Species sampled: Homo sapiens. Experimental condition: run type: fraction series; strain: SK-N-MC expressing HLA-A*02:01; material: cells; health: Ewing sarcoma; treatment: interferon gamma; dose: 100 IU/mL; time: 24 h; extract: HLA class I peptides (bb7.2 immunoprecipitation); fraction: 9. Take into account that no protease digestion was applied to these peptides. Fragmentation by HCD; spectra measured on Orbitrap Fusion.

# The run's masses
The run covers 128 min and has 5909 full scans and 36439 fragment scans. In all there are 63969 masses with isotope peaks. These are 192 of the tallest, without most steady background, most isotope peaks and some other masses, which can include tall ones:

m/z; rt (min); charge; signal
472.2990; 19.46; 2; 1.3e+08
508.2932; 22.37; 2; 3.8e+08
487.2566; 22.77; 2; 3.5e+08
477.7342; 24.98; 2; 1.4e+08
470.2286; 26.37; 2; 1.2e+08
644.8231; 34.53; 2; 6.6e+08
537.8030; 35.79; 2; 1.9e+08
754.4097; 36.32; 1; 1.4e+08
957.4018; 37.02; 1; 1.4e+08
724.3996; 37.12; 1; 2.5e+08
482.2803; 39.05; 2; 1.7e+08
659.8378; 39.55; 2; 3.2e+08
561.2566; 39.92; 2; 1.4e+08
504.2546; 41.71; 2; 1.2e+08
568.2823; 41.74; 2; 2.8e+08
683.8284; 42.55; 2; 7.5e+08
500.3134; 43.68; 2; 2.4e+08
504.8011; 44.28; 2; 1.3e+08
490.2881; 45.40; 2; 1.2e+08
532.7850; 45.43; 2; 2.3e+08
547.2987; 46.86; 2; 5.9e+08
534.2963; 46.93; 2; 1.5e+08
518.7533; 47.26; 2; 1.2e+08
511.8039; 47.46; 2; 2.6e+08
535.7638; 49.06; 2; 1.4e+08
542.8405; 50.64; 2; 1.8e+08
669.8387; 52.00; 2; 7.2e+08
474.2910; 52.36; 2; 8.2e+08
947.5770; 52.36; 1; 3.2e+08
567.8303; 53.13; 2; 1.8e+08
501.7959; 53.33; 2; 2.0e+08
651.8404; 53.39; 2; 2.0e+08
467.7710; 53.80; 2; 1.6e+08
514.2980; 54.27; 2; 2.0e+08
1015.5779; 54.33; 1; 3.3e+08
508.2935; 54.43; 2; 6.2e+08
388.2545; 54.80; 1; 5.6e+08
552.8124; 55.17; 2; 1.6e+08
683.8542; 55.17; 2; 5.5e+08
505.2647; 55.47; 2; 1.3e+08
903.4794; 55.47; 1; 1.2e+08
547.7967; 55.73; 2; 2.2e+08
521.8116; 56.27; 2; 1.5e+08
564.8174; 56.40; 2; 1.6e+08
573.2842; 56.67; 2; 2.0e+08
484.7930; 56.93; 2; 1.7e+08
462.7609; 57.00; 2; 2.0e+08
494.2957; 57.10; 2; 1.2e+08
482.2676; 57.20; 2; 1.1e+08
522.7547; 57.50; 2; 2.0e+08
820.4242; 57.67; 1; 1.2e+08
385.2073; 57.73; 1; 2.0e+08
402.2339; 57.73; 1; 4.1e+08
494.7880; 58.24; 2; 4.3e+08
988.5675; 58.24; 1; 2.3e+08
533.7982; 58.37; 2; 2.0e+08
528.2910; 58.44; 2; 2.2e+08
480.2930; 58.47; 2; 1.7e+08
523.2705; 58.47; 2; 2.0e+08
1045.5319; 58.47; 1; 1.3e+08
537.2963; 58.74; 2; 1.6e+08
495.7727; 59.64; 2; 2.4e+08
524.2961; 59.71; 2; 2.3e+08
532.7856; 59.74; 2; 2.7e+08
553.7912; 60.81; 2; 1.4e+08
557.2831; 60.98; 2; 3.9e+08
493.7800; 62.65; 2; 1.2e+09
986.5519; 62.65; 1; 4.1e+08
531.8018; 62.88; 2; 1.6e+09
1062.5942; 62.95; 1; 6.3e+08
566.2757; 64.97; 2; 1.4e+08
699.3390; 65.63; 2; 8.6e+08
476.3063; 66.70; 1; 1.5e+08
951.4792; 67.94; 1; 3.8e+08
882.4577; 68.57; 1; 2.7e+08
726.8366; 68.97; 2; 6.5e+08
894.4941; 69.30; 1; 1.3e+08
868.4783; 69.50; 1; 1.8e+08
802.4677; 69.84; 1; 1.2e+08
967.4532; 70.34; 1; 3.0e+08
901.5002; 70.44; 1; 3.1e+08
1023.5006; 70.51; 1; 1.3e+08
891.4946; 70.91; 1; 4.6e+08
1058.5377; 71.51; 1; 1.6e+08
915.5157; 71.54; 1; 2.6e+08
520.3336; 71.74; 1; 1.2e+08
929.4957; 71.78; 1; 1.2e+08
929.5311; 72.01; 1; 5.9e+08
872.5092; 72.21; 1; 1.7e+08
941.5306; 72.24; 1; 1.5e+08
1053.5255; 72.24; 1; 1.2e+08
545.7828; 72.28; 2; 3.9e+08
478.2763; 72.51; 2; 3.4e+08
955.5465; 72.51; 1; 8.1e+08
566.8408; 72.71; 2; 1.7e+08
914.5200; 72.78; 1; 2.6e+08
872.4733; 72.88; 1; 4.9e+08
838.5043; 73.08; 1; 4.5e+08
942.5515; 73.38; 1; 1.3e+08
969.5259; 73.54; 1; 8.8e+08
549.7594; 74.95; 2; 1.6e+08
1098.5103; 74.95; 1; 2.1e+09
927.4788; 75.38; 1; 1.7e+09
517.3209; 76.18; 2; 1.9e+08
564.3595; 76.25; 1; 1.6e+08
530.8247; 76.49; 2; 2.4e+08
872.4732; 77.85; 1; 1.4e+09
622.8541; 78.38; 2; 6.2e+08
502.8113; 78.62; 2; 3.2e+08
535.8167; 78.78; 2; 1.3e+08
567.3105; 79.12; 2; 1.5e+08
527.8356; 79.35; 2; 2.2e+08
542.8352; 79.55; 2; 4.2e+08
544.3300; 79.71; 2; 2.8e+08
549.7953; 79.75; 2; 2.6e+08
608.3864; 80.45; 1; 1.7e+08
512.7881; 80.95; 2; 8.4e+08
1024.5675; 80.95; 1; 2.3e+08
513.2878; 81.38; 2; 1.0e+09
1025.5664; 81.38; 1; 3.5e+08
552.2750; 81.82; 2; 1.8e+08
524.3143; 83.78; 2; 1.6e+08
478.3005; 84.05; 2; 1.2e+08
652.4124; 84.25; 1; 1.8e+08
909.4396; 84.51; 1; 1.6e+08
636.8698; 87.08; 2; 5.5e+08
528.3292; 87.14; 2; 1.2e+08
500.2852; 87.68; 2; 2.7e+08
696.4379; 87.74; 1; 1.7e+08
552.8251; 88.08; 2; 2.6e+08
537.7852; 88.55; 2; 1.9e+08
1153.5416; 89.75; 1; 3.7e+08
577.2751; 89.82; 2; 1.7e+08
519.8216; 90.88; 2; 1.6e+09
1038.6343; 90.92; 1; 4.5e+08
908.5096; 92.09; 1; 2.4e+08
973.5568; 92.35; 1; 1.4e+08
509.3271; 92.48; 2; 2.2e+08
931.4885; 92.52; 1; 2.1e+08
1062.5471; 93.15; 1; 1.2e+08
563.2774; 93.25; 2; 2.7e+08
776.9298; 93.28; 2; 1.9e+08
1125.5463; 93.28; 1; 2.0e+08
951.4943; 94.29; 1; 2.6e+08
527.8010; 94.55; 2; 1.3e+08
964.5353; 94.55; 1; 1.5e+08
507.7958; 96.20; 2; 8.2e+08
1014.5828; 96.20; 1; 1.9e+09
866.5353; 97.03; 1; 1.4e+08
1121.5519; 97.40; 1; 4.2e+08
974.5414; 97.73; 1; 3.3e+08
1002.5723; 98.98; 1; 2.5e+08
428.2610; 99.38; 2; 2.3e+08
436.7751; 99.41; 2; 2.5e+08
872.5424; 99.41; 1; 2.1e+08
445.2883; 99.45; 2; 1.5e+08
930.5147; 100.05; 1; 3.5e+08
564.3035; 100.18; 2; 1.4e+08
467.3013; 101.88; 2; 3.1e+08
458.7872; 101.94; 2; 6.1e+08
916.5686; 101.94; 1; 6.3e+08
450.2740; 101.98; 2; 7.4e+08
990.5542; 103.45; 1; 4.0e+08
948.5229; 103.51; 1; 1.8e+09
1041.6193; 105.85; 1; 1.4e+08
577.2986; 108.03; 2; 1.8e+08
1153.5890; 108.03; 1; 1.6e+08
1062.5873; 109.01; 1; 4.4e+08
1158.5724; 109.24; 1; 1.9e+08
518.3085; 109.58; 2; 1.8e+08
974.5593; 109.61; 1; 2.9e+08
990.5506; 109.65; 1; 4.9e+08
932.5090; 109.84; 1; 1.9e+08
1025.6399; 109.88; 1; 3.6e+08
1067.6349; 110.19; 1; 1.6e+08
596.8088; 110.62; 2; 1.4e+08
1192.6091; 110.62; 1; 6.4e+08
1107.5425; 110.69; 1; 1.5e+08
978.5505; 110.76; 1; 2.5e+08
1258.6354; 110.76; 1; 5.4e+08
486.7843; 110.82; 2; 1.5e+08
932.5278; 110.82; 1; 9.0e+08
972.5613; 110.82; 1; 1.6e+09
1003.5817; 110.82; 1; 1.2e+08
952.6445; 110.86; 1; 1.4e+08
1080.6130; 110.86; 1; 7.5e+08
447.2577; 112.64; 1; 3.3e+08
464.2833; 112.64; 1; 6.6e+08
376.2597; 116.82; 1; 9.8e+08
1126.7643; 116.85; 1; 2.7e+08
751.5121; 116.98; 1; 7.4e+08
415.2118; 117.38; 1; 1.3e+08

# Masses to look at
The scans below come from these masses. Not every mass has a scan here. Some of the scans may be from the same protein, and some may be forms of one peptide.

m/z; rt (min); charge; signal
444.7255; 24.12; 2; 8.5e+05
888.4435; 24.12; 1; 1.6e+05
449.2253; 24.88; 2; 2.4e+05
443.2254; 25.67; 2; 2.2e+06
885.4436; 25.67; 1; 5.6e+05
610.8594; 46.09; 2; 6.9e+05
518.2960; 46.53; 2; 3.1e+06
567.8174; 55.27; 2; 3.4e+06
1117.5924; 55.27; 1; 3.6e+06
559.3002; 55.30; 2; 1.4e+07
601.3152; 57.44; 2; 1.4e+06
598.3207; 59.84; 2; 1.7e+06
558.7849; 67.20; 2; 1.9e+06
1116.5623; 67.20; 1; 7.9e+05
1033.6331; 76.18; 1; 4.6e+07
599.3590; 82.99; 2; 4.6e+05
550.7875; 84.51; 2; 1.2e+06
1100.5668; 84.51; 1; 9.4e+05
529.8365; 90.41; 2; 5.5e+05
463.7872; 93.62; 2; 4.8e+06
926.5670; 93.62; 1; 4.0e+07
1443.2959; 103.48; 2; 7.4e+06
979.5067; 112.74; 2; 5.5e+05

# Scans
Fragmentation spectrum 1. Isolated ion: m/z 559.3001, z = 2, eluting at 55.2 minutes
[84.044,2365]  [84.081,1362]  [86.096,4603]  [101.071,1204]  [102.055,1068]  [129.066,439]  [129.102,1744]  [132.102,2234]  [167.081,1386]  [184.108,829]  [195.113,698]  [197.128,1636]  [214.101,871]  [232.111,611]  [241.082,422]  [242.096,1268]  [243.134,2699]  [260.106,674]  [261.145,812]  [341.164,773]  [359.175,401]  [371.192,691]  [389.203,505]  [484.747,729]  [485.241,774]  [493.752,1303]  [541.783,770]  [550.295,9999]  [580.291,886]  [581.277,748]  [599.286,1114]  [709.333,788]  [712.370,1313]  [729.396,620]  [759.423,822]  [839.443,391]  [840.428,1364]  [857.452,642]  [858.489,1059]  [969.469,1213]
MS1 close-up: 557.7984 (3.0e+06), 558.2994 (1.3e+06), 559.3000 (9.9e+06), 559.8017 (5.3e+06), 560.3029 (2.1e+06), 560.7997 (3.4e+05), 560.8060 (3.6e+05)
Peak identities: 84.04 is Imm-E-H2O; 84.08 is Imm-K-NH3; 86.10 is Imm-L/I; 101.07 is a1; 102.06 is Imm-E; 132.10 is y1; 232.11 is a2; 242.10 is b2-H2O; 243.13 is y2-H2O; 260.11 is b2; 261.15 is y2; 341.16 is b3-H2O; 359.18 is b3; 371.19 is y3-H2O; 389.20 is y3; 484.75 is b8-H2O++; 485.24 is b8-NH3++; 493.75 is b8++; 550.30 is parent-H2O++; 599.29 is b5-NH3; 712.37 is b6-NH3; 729.40 is b6; 759.42 is y6; 839.44 is b7-H2O; 840.43 is b7-NH3; 857.45 is b7; 858.49 is y7; 969.47 is b8-NH3
Best match: QMVKELQEI [near certain]
Protein: NF-kappa-B inhibitor alpha (NFKBIA, P25963)

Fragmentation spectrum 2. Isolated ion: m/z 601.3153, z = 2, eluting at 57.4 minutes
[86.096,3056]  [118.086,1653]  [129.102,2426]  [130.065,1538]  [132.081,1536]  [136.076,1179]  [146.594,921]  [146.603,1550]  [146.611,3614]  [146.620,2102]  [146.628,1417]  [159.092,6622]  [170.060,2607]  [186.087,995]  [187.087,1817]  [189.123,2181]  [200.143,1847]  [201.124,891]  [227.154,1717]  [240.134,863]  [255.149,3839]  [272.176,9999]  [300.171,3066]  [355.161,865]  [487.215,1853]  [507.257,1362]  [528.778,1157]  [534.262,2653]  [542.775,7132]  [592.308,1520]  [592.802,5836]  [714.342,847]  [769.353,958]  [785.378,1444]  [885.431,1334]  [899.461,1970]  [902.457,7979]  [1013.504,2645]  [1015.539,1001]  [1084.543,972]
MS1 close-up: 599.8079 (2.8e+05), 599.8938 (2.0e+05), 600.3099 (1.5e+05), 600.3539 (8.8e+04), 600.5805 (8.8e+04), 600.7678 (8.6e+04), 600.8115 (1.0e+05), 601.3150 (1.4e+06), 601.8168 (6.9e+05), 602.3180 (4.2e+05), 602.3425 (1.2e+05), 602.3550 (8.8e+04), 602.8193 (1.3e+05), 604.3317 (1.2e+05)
Peak identities: 86.10 is Imm-L/I; 118.09 is y1; 159.09 is Imm-W; 186.09 is internal NA; 189.12 is y2; 272.18 is a2; 300.17 is b2; 487.22 is internal NEKD; 507.26 is b8++; 534.26 is b9-NH3++; 542.78 is b9++; 592.31 is parent-H2O++; 592.80 is parent-NH3++; 769.35 is b6-NH3; 885.43 is y8-NH3; 899.46 is b7; 902.46 is y8; 1013.50 is b8; 1015.54 is y9; 1084.54 is b9
Best match: WINEKDINAV [near certain]
Protein: eIF5-mimic protein 2 (BZW1, Q7L1Q6)

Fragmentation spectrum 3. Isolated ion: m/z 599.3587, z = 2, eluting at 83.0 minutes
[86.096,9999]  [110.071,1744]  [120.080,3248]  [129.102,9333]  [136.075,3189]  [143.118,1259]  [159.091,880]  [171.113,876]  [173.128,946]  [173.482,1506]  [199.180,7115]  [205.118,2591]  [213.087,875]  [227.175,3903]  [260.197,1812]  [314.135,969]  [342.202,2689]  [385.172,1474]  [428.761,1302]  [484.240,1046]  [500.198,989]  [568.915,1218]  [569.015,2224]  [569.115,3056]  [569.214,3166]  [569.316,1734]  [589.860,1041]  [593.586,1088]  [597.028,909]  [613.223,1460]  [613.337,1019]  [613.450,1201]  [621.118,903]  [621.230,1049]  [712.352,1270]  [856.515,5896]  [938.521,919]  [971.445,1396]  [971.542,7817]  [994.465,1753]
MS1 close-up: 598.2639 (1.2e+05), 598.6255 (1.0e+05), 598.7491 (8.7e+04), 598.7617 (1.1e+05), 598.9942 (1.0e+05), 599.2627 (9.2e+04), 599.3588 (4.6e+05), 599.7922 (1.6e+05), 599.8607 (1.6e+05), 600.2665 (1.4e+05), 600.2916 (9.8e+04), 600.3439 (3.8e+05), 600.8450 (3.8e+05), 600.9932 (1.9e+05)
Peak identities: 86.10 is Imm-L/I; 143.12 is internal AV-CO; 171.11 is internal AV; 199.18 is a2; 213.09 is internal DP; 227.18 is b2; 260.20 is y2; 314.14 is internal PDT; 342.20 is b3; 385.17 is internal PDTA; 428.76 is y8++; 484.24 is internal PDTAV; 856.52 is y8; 938.52 is b9; 971.54 is y9
Best match: LLDPDTAVLKL [very likely]
Protein: Glycogen synthase kinase-3 beta (GSK3B, P49841)

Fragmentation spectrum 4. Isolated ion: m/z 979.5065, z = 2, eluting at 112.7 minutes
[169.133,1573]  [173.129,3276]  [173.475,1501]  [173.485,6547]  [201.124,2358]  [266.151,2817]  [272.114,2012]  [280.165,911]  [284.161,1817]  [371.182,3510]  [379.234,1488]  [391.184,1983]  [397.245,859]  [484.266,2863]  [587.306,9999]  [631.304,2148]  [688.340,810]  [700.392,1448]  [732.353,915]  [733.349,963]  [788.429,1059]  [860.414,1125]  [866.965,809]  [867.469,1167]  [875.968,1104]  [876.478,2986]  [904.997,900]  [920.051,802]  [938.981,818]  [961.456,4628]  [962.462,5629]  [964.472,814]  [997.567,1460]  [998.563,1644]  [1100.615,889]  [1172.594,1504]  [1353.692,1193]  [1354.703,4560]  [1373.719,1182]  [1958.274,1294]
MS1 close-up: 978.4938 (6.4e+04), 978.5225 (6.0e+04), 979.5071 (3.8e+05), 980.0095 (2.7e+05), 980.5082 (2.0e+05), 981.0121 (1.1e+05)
Peak identities: none made
Best match: no reliable match

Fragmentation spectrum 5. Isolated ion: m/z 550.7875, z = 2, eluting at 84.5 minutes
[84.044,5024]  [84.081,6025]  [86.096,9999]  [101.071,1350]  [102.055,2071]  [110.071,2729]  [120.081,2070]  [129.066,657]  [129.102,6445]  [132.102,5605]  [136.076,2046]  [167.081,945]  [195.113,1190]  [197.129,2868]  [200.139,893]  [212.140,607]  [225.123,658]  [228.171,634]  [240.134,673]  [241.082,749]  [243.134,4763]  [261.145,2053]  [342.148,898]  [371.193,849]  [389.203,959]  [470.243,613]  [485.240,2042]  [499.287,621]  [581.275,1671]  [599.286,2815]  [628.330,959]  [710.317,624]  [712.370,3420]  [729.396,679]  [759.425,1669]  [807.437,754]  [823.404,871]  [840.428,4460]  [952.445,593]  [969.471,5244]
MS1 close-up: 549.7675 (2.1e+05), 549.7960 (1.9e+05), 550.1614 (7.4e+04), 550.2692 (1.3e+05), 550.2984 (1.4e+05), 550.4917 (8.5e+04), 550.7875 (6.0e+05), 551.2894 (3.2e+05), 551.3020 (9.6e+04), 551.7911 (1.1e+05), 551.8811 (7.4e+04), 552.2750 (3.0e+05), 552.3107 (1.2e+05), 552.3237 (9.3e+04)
Relative to scan 1, this peptide measures about 17.03 Da lighter. Recurring here: that scan's y1, y2, y3 and y6. Shifted by that mass, divided by the ion's charge: that scan's b3 to 342.15, b6 to 712.37, b7 to 840.43, b8++ to 485.24.
Peak identities: 84.04 is a1; 84.08 is Imm-K-NH3; 86.10 is Imm-L/I; 101.07 is Imm-Q; 102.06 is Imm-E; 132.10 is y1; 228.17 is internal VK; 243.13 is y2-H2O; 261.15 is y2; 342.15 is b3; 371.19 is y3-H2O; 389.20 is y3; 470.24 is b4; 485.24 is b8++; 499.29 is internal KELQ; 581.28 is b5-H2O; 599.29 is b5; 712.37 is b6; 759.43 is y6; 823.40 is b7-NH3; 840.43 is b7; 952.45 is b8-NH3; 969.47 is b8
Best match: (pyro)-QMVKELQEI [near certain]
Protein: NF-kappa-B inhibitor alpha (NFKBIA, P25963)

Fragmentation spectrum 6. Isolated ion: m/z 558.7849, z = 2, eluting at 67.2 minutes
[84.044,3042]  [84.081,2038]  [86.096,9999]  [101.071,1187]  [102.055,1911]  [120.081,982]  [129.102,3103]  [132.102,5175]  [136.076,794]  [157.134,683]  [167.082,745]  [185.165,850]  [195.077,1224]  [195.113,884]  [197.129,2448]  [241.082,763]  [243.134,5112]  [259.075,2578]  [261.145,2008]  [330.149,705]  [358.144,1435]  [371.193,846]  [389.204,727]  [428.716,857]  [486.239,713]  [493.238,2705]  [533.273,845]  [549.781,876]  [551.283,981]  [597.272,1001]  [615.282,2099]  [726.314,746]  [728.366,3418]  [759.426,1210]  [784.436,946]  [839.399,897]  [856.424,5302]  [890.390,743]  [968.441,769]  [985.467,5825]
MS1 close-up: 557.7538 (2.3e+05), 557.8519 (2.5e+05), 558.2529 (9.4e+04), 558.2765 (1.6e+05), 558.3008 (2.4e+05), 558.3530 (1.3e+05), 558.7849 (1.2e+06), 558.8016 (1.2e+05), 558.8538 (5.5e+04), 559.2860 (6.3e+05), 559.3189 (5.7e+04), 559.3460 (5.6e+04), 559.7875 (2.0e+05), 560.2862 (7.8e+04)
Relative to scan 5, this peptide measures about 15.99 Da heavier. The peaks in common include that scan's y1, y2, y3 and y6. Moved by the same mass: scan 5's b3 to 358.14, b4 to 486.24, b5 to 615.28, b6 to 728.37, b7 to 856.42.
Peak identities: 84.04 is a1; 84.08 is Imm-K-NH3; 86.10 is Imm-L/I; 101.07 is Imm-Q; 102.06 is Imm-E; 132.10 is y1; 195.08 is b2-CH4SO; 243.13 is y2-H2O; 259.08 is b2; 261.15 is y2; 330.15 is a3; 358.14 is b3; 371.19 is y3-H2O; 389.20 is y3; 428.72 is b7++; 486.24 is b4; 493.24 is b8++; 549.78 is parent-H2O++; 551.28 is b5-CH4SO; 597.27 is b5-H2O; 615.28 is b5; 728.37 is b6; 759.43 is y6; 839.40 is b7-NH3; 856.42 is b7; 968.44 is b8-NH3; 985.47 is b8
Best match: (pyro)-QM(ox)VKELQEI [near certain]
Protein: NF-kappa-B inhibitor alpha (NFKBIA, P25963)

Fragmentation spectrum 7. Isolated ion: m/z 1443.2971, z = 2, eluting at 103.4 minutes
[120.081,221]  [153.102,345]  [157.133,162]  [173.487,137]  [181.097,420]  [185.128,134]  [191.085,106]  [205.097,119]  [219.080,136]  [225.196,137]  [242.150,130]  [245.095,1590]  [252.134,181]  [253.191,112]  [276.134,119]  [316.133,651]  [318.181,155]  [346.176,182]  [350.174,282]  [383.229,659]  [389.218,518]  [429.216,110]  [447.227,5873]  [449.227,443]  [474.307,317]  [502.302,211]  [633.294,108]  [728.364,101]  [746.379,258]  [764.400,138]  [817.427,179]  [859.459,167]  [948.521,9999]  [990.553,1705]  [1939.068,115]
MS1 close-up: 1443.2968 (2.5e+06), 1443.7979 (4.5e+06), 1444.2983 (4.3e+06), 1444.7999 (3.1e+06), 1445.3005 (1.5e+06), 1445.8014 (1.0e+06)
Peak identities: none made
Best match: no reliable match

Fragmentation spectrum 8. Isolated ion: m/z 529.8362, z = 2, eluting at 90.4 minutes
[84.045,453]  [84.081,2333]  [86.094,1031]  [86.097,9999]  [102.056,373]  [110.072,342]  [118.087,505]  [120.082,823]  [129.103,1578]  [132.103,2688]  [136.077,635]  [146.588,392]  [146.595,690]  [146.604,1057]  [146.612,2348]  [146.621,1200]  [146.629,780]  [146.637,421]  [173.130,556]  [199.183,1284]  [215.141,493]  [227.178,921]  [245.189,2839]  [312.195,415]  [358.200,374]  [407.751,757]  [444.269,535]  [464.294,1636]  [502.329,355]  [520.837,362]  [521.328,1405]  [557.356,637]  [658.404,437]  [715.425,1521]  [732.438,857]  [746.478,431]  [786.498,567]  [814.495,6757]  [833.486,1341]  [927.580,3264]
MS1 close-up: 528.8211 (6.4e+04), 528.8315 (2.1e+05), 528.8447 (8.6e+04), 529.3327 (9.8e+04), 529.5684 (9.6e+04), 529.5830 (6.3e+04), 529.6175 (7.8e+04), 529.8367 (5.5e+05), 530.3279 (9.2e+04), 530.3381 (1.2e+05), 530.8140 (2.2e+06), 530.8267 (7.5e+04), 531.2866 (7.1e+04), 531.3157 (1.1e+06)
Peak identities: 84.08 is Imm-K-NH3; 86.10 is Imm-L/I; 132.10 is y1; 215.14 is internal LT; 227.18 is y2-H2O; 245.19 is y2; 407.75 is b8++; 444.27 is b4; 464.29 is b9++; 502.33 is y5; 520.84 is parent-H2O++; 521.33 is parent-NH3++; 557.36 is b5; 658.40 is b6; 715.43 is b7; 786.50 is a8; 814.50 is b8; 927.58 is b9
Best match: KLAMLTGVLL [near certain]
Protein: eIF5-mimic protein 2 (BZW1, Q7L1Q6)

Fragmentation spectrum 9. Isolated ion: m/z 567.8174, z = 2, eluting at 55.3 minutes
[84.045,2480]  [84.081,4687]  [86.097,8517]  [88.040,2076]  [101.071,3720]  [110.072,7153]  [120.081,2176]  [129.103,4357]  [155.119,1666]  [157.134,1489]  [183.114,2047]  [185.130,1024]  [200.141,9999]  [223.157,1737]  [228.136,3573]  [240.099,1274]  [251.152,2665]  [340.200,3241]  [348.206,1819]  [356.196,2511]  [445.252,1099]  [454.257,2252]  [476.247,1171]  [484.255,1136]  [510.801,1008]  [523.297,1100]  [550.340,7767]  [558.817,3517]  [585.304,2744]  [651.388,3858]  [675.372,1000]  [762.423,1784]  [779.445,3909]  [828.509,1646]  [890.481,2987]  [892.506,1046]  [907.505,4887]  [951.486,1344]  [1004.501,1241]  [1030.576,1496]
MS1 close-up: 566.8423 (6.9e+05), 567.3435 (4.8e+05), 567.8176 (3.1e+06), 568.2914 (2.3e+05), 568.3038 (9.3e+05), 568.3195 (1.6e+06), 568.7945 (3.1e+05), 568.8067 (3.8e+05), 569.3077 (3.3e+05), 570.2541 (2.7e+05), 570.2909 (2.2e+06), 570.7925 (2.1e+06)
Peak identities: 84.05 is Imm-Q-NH3; 86.10 is Imm-L/I; 101.07 is Imm-Q; 110.07 is Imm-H; 185.13 is y2-H2O; 200.14 is a2; 223.16 is internal LH-CO; 228.14 is b2; 251.15 is internal LH; 340.20 is y3; 348.21 is internal PLH; 356.20 is b3; 445.25 is y8-H2O++; 454.26 is y8++; 484.26 is b4; 510.80 is y9++; 523.30 is b9++; 550.34 is y5; 558.82 is parent-H2O++; 585.30 is b5; 651.39 is y6; 762.42 is y7-NH3; 779.45 is y7; 890.48 is y8-NH3; 907.51 is y8
Best match: NLQQTPLHLA [near certain]
Protein: NF-kappa-B inhibitor alpha (NFKBIA, P25963)

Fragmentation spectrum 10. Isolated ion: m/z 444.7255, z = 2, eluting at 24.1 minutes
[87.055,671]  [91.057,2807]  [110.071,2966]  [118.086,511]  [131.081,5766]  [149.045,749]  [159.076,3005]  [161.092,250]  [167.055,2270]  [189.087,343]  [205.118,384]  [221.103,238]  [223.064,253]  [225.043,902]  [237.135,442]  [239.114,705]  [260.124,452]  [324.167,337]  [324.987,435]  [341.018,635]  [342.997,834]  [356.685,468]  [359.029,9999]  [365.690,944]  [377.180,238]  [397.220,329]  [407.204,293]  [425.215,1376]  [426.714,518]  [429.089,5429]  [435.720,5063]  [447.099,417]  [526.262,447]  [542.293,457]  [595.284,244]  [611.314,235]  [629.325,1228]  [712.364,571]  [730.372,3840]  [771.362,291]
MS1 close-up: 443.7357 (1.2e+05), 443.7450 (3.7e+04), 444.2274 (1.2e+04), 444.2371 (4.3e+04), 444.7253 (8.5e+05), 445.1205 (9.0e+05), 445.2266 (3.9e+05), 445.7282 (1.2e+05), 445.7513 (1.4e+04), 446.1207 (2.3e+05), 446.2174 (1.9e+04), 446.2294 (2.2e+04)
Peak identities: 110.07 is Imm-H; 118.09 is y1; 131.08 is a2; 159.08 is b2; 161.09 is internal TS-CO; 189.09 is internal TS; 205.12 is y2; 221.10 is internal HT-H2O; 237.14 is internal VH; 239.11 is internal HT; 260.12 is b3; 324.17 is internal SVH; 356.69 is y7-H2O++; 365.69 is y7++; 377.18 is b8-H2O++; 425.22 is y4-H2O; 435.72 is parent-H2O++; 542.29 is y5; 611.31 is y6-H2O; 629.33 is y6; 712.36 is y7-H2O; 730.37 is y7; 771.36 is b8
Best match: SATSVHTSV [near certain]
Protein: Phosphatidylinositol-3-phosphate phosphatase MTMR1 (MTMR1, Q13613)

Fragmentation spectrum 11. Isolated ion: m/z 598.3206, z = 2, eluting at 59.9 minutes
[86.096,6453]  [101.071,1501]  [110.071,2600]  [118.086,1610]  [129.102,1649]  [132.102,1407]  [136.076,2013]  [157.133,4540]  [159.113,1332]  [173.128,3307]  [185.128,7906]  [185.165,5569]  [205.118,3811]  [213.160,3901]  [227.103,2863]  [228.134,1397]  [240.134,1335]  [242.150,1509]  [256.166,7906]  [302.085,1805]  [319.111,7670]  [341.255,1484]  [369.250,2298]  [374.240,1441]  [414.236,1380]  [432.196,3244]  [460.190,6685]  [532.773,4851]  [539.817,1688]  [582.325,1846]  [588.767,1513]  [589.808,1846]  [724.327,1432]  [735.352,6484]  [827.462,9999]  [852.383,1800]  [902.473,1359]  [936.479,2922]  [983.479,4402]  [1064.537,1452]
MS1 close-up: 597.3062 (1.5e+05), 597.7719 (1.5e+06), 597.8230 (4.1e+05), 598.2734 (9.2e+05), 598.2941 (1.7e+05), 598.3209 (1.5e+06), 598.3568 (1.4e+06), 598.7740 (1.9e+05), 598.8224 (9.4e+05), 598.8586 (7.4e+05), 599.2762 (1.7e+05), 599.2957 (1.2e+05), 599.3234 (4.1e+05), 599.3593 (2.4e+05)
Peak identities: 86.10 is Imm-L/I; 101.07 is Imm-Q; 110.07 is Imm-H; 132.10 is y1; 185.17 is a2; 213.16 is b2; 242.15 is y2-H2O; 532.77 is b10++; 589.81 is parent-NH3++; 936.48 is b9; 983.48 is y9; 1064.54 is b10
Best match: VLADLHSAEQL [very likely]
Protein: Speckle-type POZ protein-like (SPOPL, Q6IQ16)

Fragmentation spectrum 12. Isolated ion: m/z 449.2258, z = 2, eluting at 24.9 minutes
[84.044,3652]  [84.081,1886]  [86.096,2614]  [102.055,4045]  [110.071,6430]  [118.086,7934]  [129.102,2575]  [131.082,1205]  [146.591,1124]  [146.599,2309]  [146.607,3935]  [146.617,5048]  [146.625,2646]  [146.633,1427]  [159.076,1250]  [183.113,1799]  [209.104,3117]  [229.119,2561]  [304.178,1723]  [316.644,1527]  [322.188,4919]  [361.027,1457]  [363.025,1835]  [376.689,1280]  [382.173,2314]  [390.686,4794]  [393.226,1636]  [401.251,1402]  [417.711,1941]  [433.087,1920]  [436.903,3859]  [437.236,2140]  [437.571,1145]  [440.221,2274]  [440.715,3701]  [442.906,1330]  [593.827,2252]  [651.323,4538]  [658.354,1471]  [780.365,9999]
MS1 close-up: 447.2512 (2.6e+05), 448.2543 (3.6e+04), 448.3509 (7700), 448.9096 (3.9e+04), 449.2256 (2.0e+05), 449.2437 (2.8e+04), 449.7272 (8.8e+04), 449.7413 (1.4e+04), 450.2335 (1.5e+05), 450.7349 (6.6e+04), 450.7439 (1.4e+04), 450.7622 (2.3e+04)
Peak identities: 84.04 is Imm-E-H2O; 86.10 is Imm-L/I; 102.06 is Imm-E; 110.07 is Imm-H; 118.09 is y1; 131.08 is internal AS-CO; 159.08 is internal AS; 209.10 is internal HA; 229.12 is y2-H2O; 304.18 is b3-H2O; 322.19 is b3; 382.17 is b8-NH3++; 390.69 is b8++; 393.23 is b4; 440.22 is parent-H2O++; 440.72 is parent-NH3++; 651.32 is b7; 780.37 is b8
Best match: ALHASGNEV [near certain]
Protein: Nuclear receptor corepressor 2 (NCOR2, Q9Y618)

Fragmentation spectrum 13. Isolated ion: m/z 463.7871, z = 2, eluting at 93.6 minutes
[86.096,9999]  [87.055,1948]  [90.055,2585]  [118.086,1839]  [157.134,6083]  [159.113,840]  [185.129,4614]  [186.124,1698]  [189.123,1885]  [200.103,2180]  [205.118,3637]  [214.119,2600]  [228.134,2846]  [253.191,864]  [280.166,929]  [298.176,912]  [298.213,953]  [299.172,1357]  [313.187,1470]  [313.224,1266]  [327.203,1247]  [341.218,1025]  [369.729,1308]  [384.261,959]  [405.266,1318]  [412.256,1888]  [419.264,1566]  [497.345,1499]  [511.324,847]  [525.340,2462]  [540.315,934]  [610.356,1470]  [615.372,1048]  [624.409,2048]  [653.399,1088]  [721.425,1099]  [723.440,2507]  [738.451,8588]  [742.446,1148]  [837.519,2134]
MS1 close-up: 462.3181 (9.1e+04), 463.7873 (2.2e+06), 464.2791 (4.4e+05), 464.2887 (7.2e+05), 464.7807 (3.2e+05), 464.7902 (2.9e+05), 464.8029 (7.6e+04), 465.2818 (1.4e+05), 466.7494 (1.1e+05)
Peak identities: 86.10 is Imm-L/I; 87.06 is Imm-N; 90.06 is y1; 157.13 is a2; 185.13 is b2; 186.12 is internal VN-CO; 189.12 is y2; 214.12 is internal VN; 228.13 is internal LGG; 298.21 is b3; 313.19 is internal VNV; 327.20 is internal LVN; 341.22 is internal LLGG; 384.26 is a5; 412.26 is b5; 497.35 is a6; 525.34 is b6; 624.41 is b7; 721.43 is b8-NH3; 738.45 is b8; 742.45 is y8; 837.52 is b9
Best match: ALLGGLVNVA [near certain]
Protein: Progestin and adipoQ receptor family member 4 (PAQR4, Q8N4S7)

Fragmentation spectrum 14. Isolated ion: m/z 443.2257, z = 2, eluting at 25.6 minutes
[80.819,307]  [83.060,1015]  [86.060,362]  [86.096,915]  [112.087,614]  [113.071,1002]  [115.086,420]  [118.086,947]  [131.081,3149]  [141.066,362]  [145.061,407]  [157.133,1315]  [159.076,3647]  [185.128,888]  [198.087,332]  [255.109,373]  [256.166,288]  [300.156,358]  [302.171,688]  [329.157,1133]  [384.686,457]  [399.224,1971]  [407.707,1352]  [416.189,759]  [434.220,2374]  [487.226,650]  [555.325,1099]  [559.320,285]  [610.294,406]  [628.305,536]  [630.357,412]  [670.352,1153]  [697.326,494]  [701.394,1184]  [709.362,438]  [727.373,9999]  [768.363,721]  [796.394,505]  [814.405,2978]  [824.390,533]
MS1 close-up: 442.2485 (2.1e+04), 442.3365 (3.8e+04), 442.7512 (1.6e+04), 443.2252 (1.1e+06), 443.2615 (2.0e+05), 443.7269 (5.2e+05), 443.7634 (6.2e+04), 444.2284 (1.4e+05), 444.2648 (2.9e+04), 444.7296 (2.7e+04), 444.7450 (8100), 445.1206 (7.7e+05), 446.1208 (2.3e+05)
Peak identities: 112.09 is Imm-R-NH3; 118.09 is y1; 131.08 is a2; 141.07 is b2-H2O; 145.06 is internal SG; 159.08 is b2; 198.09 is b3-H2O; 302.17 is y3; 329.16 is internal GDR; 384.69 is b8++; 399.22 is y4; 407.71 is y8++; 416.19 is internal SGDR; 434.22 is parent-H2O++; 487.23 is b5; 555.33 is y5; 670.35 is y6; 709.36 is y7-H2O; 727.37 is y7; 768.36 is b8; 796.39 is y8-H2O; 814.41 is y8
Best match: ASGDRPPSV [near certain]
Protein: Nuclear receptor corepressor 2 (NCOR2, Q9Y618)

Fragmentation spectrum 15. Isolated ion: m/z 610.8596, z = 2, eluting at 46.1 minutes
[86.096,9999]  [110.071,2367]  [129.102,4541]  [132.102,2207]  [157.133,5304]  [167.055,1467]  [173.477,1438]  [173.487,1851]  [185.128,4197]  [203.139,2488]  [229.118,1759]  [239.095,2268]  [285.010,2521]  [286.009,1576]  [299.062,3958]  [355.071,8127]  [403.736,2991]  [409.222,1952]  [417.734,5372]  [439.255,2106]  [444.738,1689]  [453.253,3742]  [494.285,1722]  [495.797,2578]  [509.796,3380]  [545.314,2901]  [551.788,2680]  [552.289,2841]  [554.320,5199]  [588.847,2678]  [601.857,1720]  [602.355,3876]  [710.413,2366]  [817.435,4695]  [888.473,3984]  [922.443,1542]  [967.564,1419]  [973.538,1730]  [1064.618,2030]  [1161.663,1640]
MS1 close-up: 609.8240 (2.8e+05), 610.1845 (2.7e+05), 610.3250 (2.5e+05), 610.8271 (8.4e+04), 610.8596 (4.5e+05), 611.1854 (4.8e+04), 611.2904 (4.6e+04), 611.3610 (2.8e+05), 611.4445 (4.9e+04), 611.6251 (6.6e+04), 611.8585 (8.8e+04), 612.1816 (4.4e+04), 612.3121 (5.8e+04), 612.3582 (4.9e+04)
Peak identities: 86.10 is Imm-L/I; 132.10 is y1; 185.13 is y2-H2O; 203.14 is y2; 409.22 is b7-NH3++; 417.73 is b7++; 444.74 is b8-NH3++; 453.25 is b8++; 494.29 is b4-NH3; 509.80 is b9++; 545.31 is b10++; 601.86 is parent-H2O++; 602.36 is parent-NH3++; 710.41 is y7; 817.44 is b7-NH3; 888.47 is b8-NH3; 967.56 is y9; 1064.62 is y10
Best match: RPRTPPEAIAL [near certain]
Protein: Glycogen synthase kinase-3 beta (GSK3B, P49841)

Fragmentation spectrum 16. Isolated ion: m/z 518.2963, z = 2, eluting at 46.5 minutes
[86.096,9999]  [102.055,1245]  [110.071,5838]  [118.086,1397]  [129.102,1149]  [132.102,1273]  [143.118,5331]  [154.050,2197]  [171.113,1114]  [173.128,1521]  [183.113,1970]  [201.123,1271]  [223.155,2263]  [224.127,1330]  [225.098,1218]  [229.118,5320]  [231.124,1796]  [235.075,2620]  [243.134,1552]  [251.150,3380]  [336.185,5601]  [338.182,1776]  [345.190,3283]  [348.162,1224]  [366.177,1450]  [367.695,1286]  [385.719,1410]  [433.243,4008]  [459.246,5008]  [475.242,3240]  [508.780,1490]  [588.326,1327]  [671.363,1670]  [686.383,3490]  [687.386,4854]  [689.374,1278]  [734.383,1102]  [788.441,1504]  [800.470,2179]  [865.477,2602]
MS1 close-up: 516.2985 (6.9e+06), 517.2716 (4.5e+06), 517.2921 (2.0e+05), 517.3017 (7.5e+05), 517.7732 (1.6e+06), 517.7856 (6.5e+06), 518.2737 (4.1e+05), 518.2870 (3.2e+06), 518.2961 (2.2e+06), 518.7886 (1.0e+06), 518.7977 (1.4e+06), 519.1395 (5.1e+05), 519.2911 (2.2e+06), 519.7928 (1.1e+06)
Peak identities: 86.10 is Imm-L/I; 102.06 is Imm-E; 110.07 is Imm-H; 132.10 is y1; 143.12 is a2; 171.11 is b2; 243.13 is y2-H2O; 433.24 is y7++; 734.38 is internal PKHLEE; 865.48 is y7
Best match: GLPKHLEEL [likely]
Protein: Nuclear receptor corepressor 2 (NCOR2, Q9Y618), if the peptide is right

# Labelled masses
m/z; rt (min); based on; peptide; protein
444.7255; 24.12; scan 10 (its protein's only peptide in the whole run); SATSVHTSV; MTMR1 (rests on one peptide)
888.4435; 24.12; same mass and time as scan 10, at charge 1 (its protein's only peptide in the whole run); SATSVHTSV; MTMR1 (rests on one peptide)
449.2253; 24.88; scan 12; ALHASGNEV; NCOR2
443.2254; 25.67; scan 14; ASGDRPPSV; NCOR2
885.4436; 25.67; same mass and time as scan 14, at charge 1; ASGDRPPSV; NCOR2
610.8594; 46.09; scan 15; RPRTPPEAIAL; GSK3B
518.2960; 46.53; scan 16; GLPKHLEEL (uncertain); NCOR2, if the peptide is right
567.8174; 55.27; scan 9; NLQQTPLHLA; NFKBIA
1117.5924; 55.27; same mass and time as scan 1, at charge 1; QMVKELQEI; NFKBIA
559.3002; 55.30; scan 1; QMVKELQEI; NFKBIA
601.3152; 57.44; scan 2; WINEKDINAV; BZW1
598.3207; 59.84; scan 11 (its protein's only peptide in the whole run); VLADLHSAEQL; SPOPL (rests on one peptide)
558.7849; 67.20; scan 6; (pyro)-QM(ox)VKELQEI; NFKBIA
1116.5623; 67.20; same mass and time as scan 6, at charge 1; (pyro)-QM(ox)VKELQEI; NFKBIA
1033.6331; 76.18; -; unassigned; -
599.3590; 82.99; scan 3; LLDPDTAVLKL; GSK3B
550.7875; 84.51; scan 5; (pyro)-QMVKELQEI; NFKBIA
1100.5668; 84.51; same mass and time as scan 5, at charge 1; (pyro)-QMVKELQEI; NFKBIA
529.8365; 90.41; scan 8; KLAMLTGVLL; BZW1
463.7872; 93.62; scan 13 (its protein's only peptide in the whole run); ALLGGLVNVA; PAQR4 (rests on one peptide)
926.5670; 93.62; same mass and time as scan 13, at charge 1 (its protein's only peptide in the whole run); ALLGGLVNVA; PAQR4 (rests on one peptide)
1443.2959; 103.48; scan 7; unassigned; -
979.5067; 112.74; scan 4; unassigned; -

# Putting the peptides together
- Scans 1, 5, 6 and 9: 2 peptides of NF-kappa-B inhibitor alpha (NFKBIA, P25963). These scans cover residues 44-52 and 109-118 of its 317 residues.
- Scans 2 and 8: 2 peptides of eIF5-mimic protein 2 (BZW1, Q7L1Q6). These scans cover residues 149-158 and 193-202 of its 419 residues.
- Scans 3 and 15: 2 peptides of Glycogen synthase kinase-3 beta (GSK3B, P49841). These scans cover residues 188-198 and 306-316 of its 420 residues.
- Scans 12 and 14: 2 peptides of Nuclear receptor corepressor 2 (NCOR2, Q9Y618). These scans cover residues 723-731 and 2419-2427 of its 2514 residues. Scan 16 may belong here too.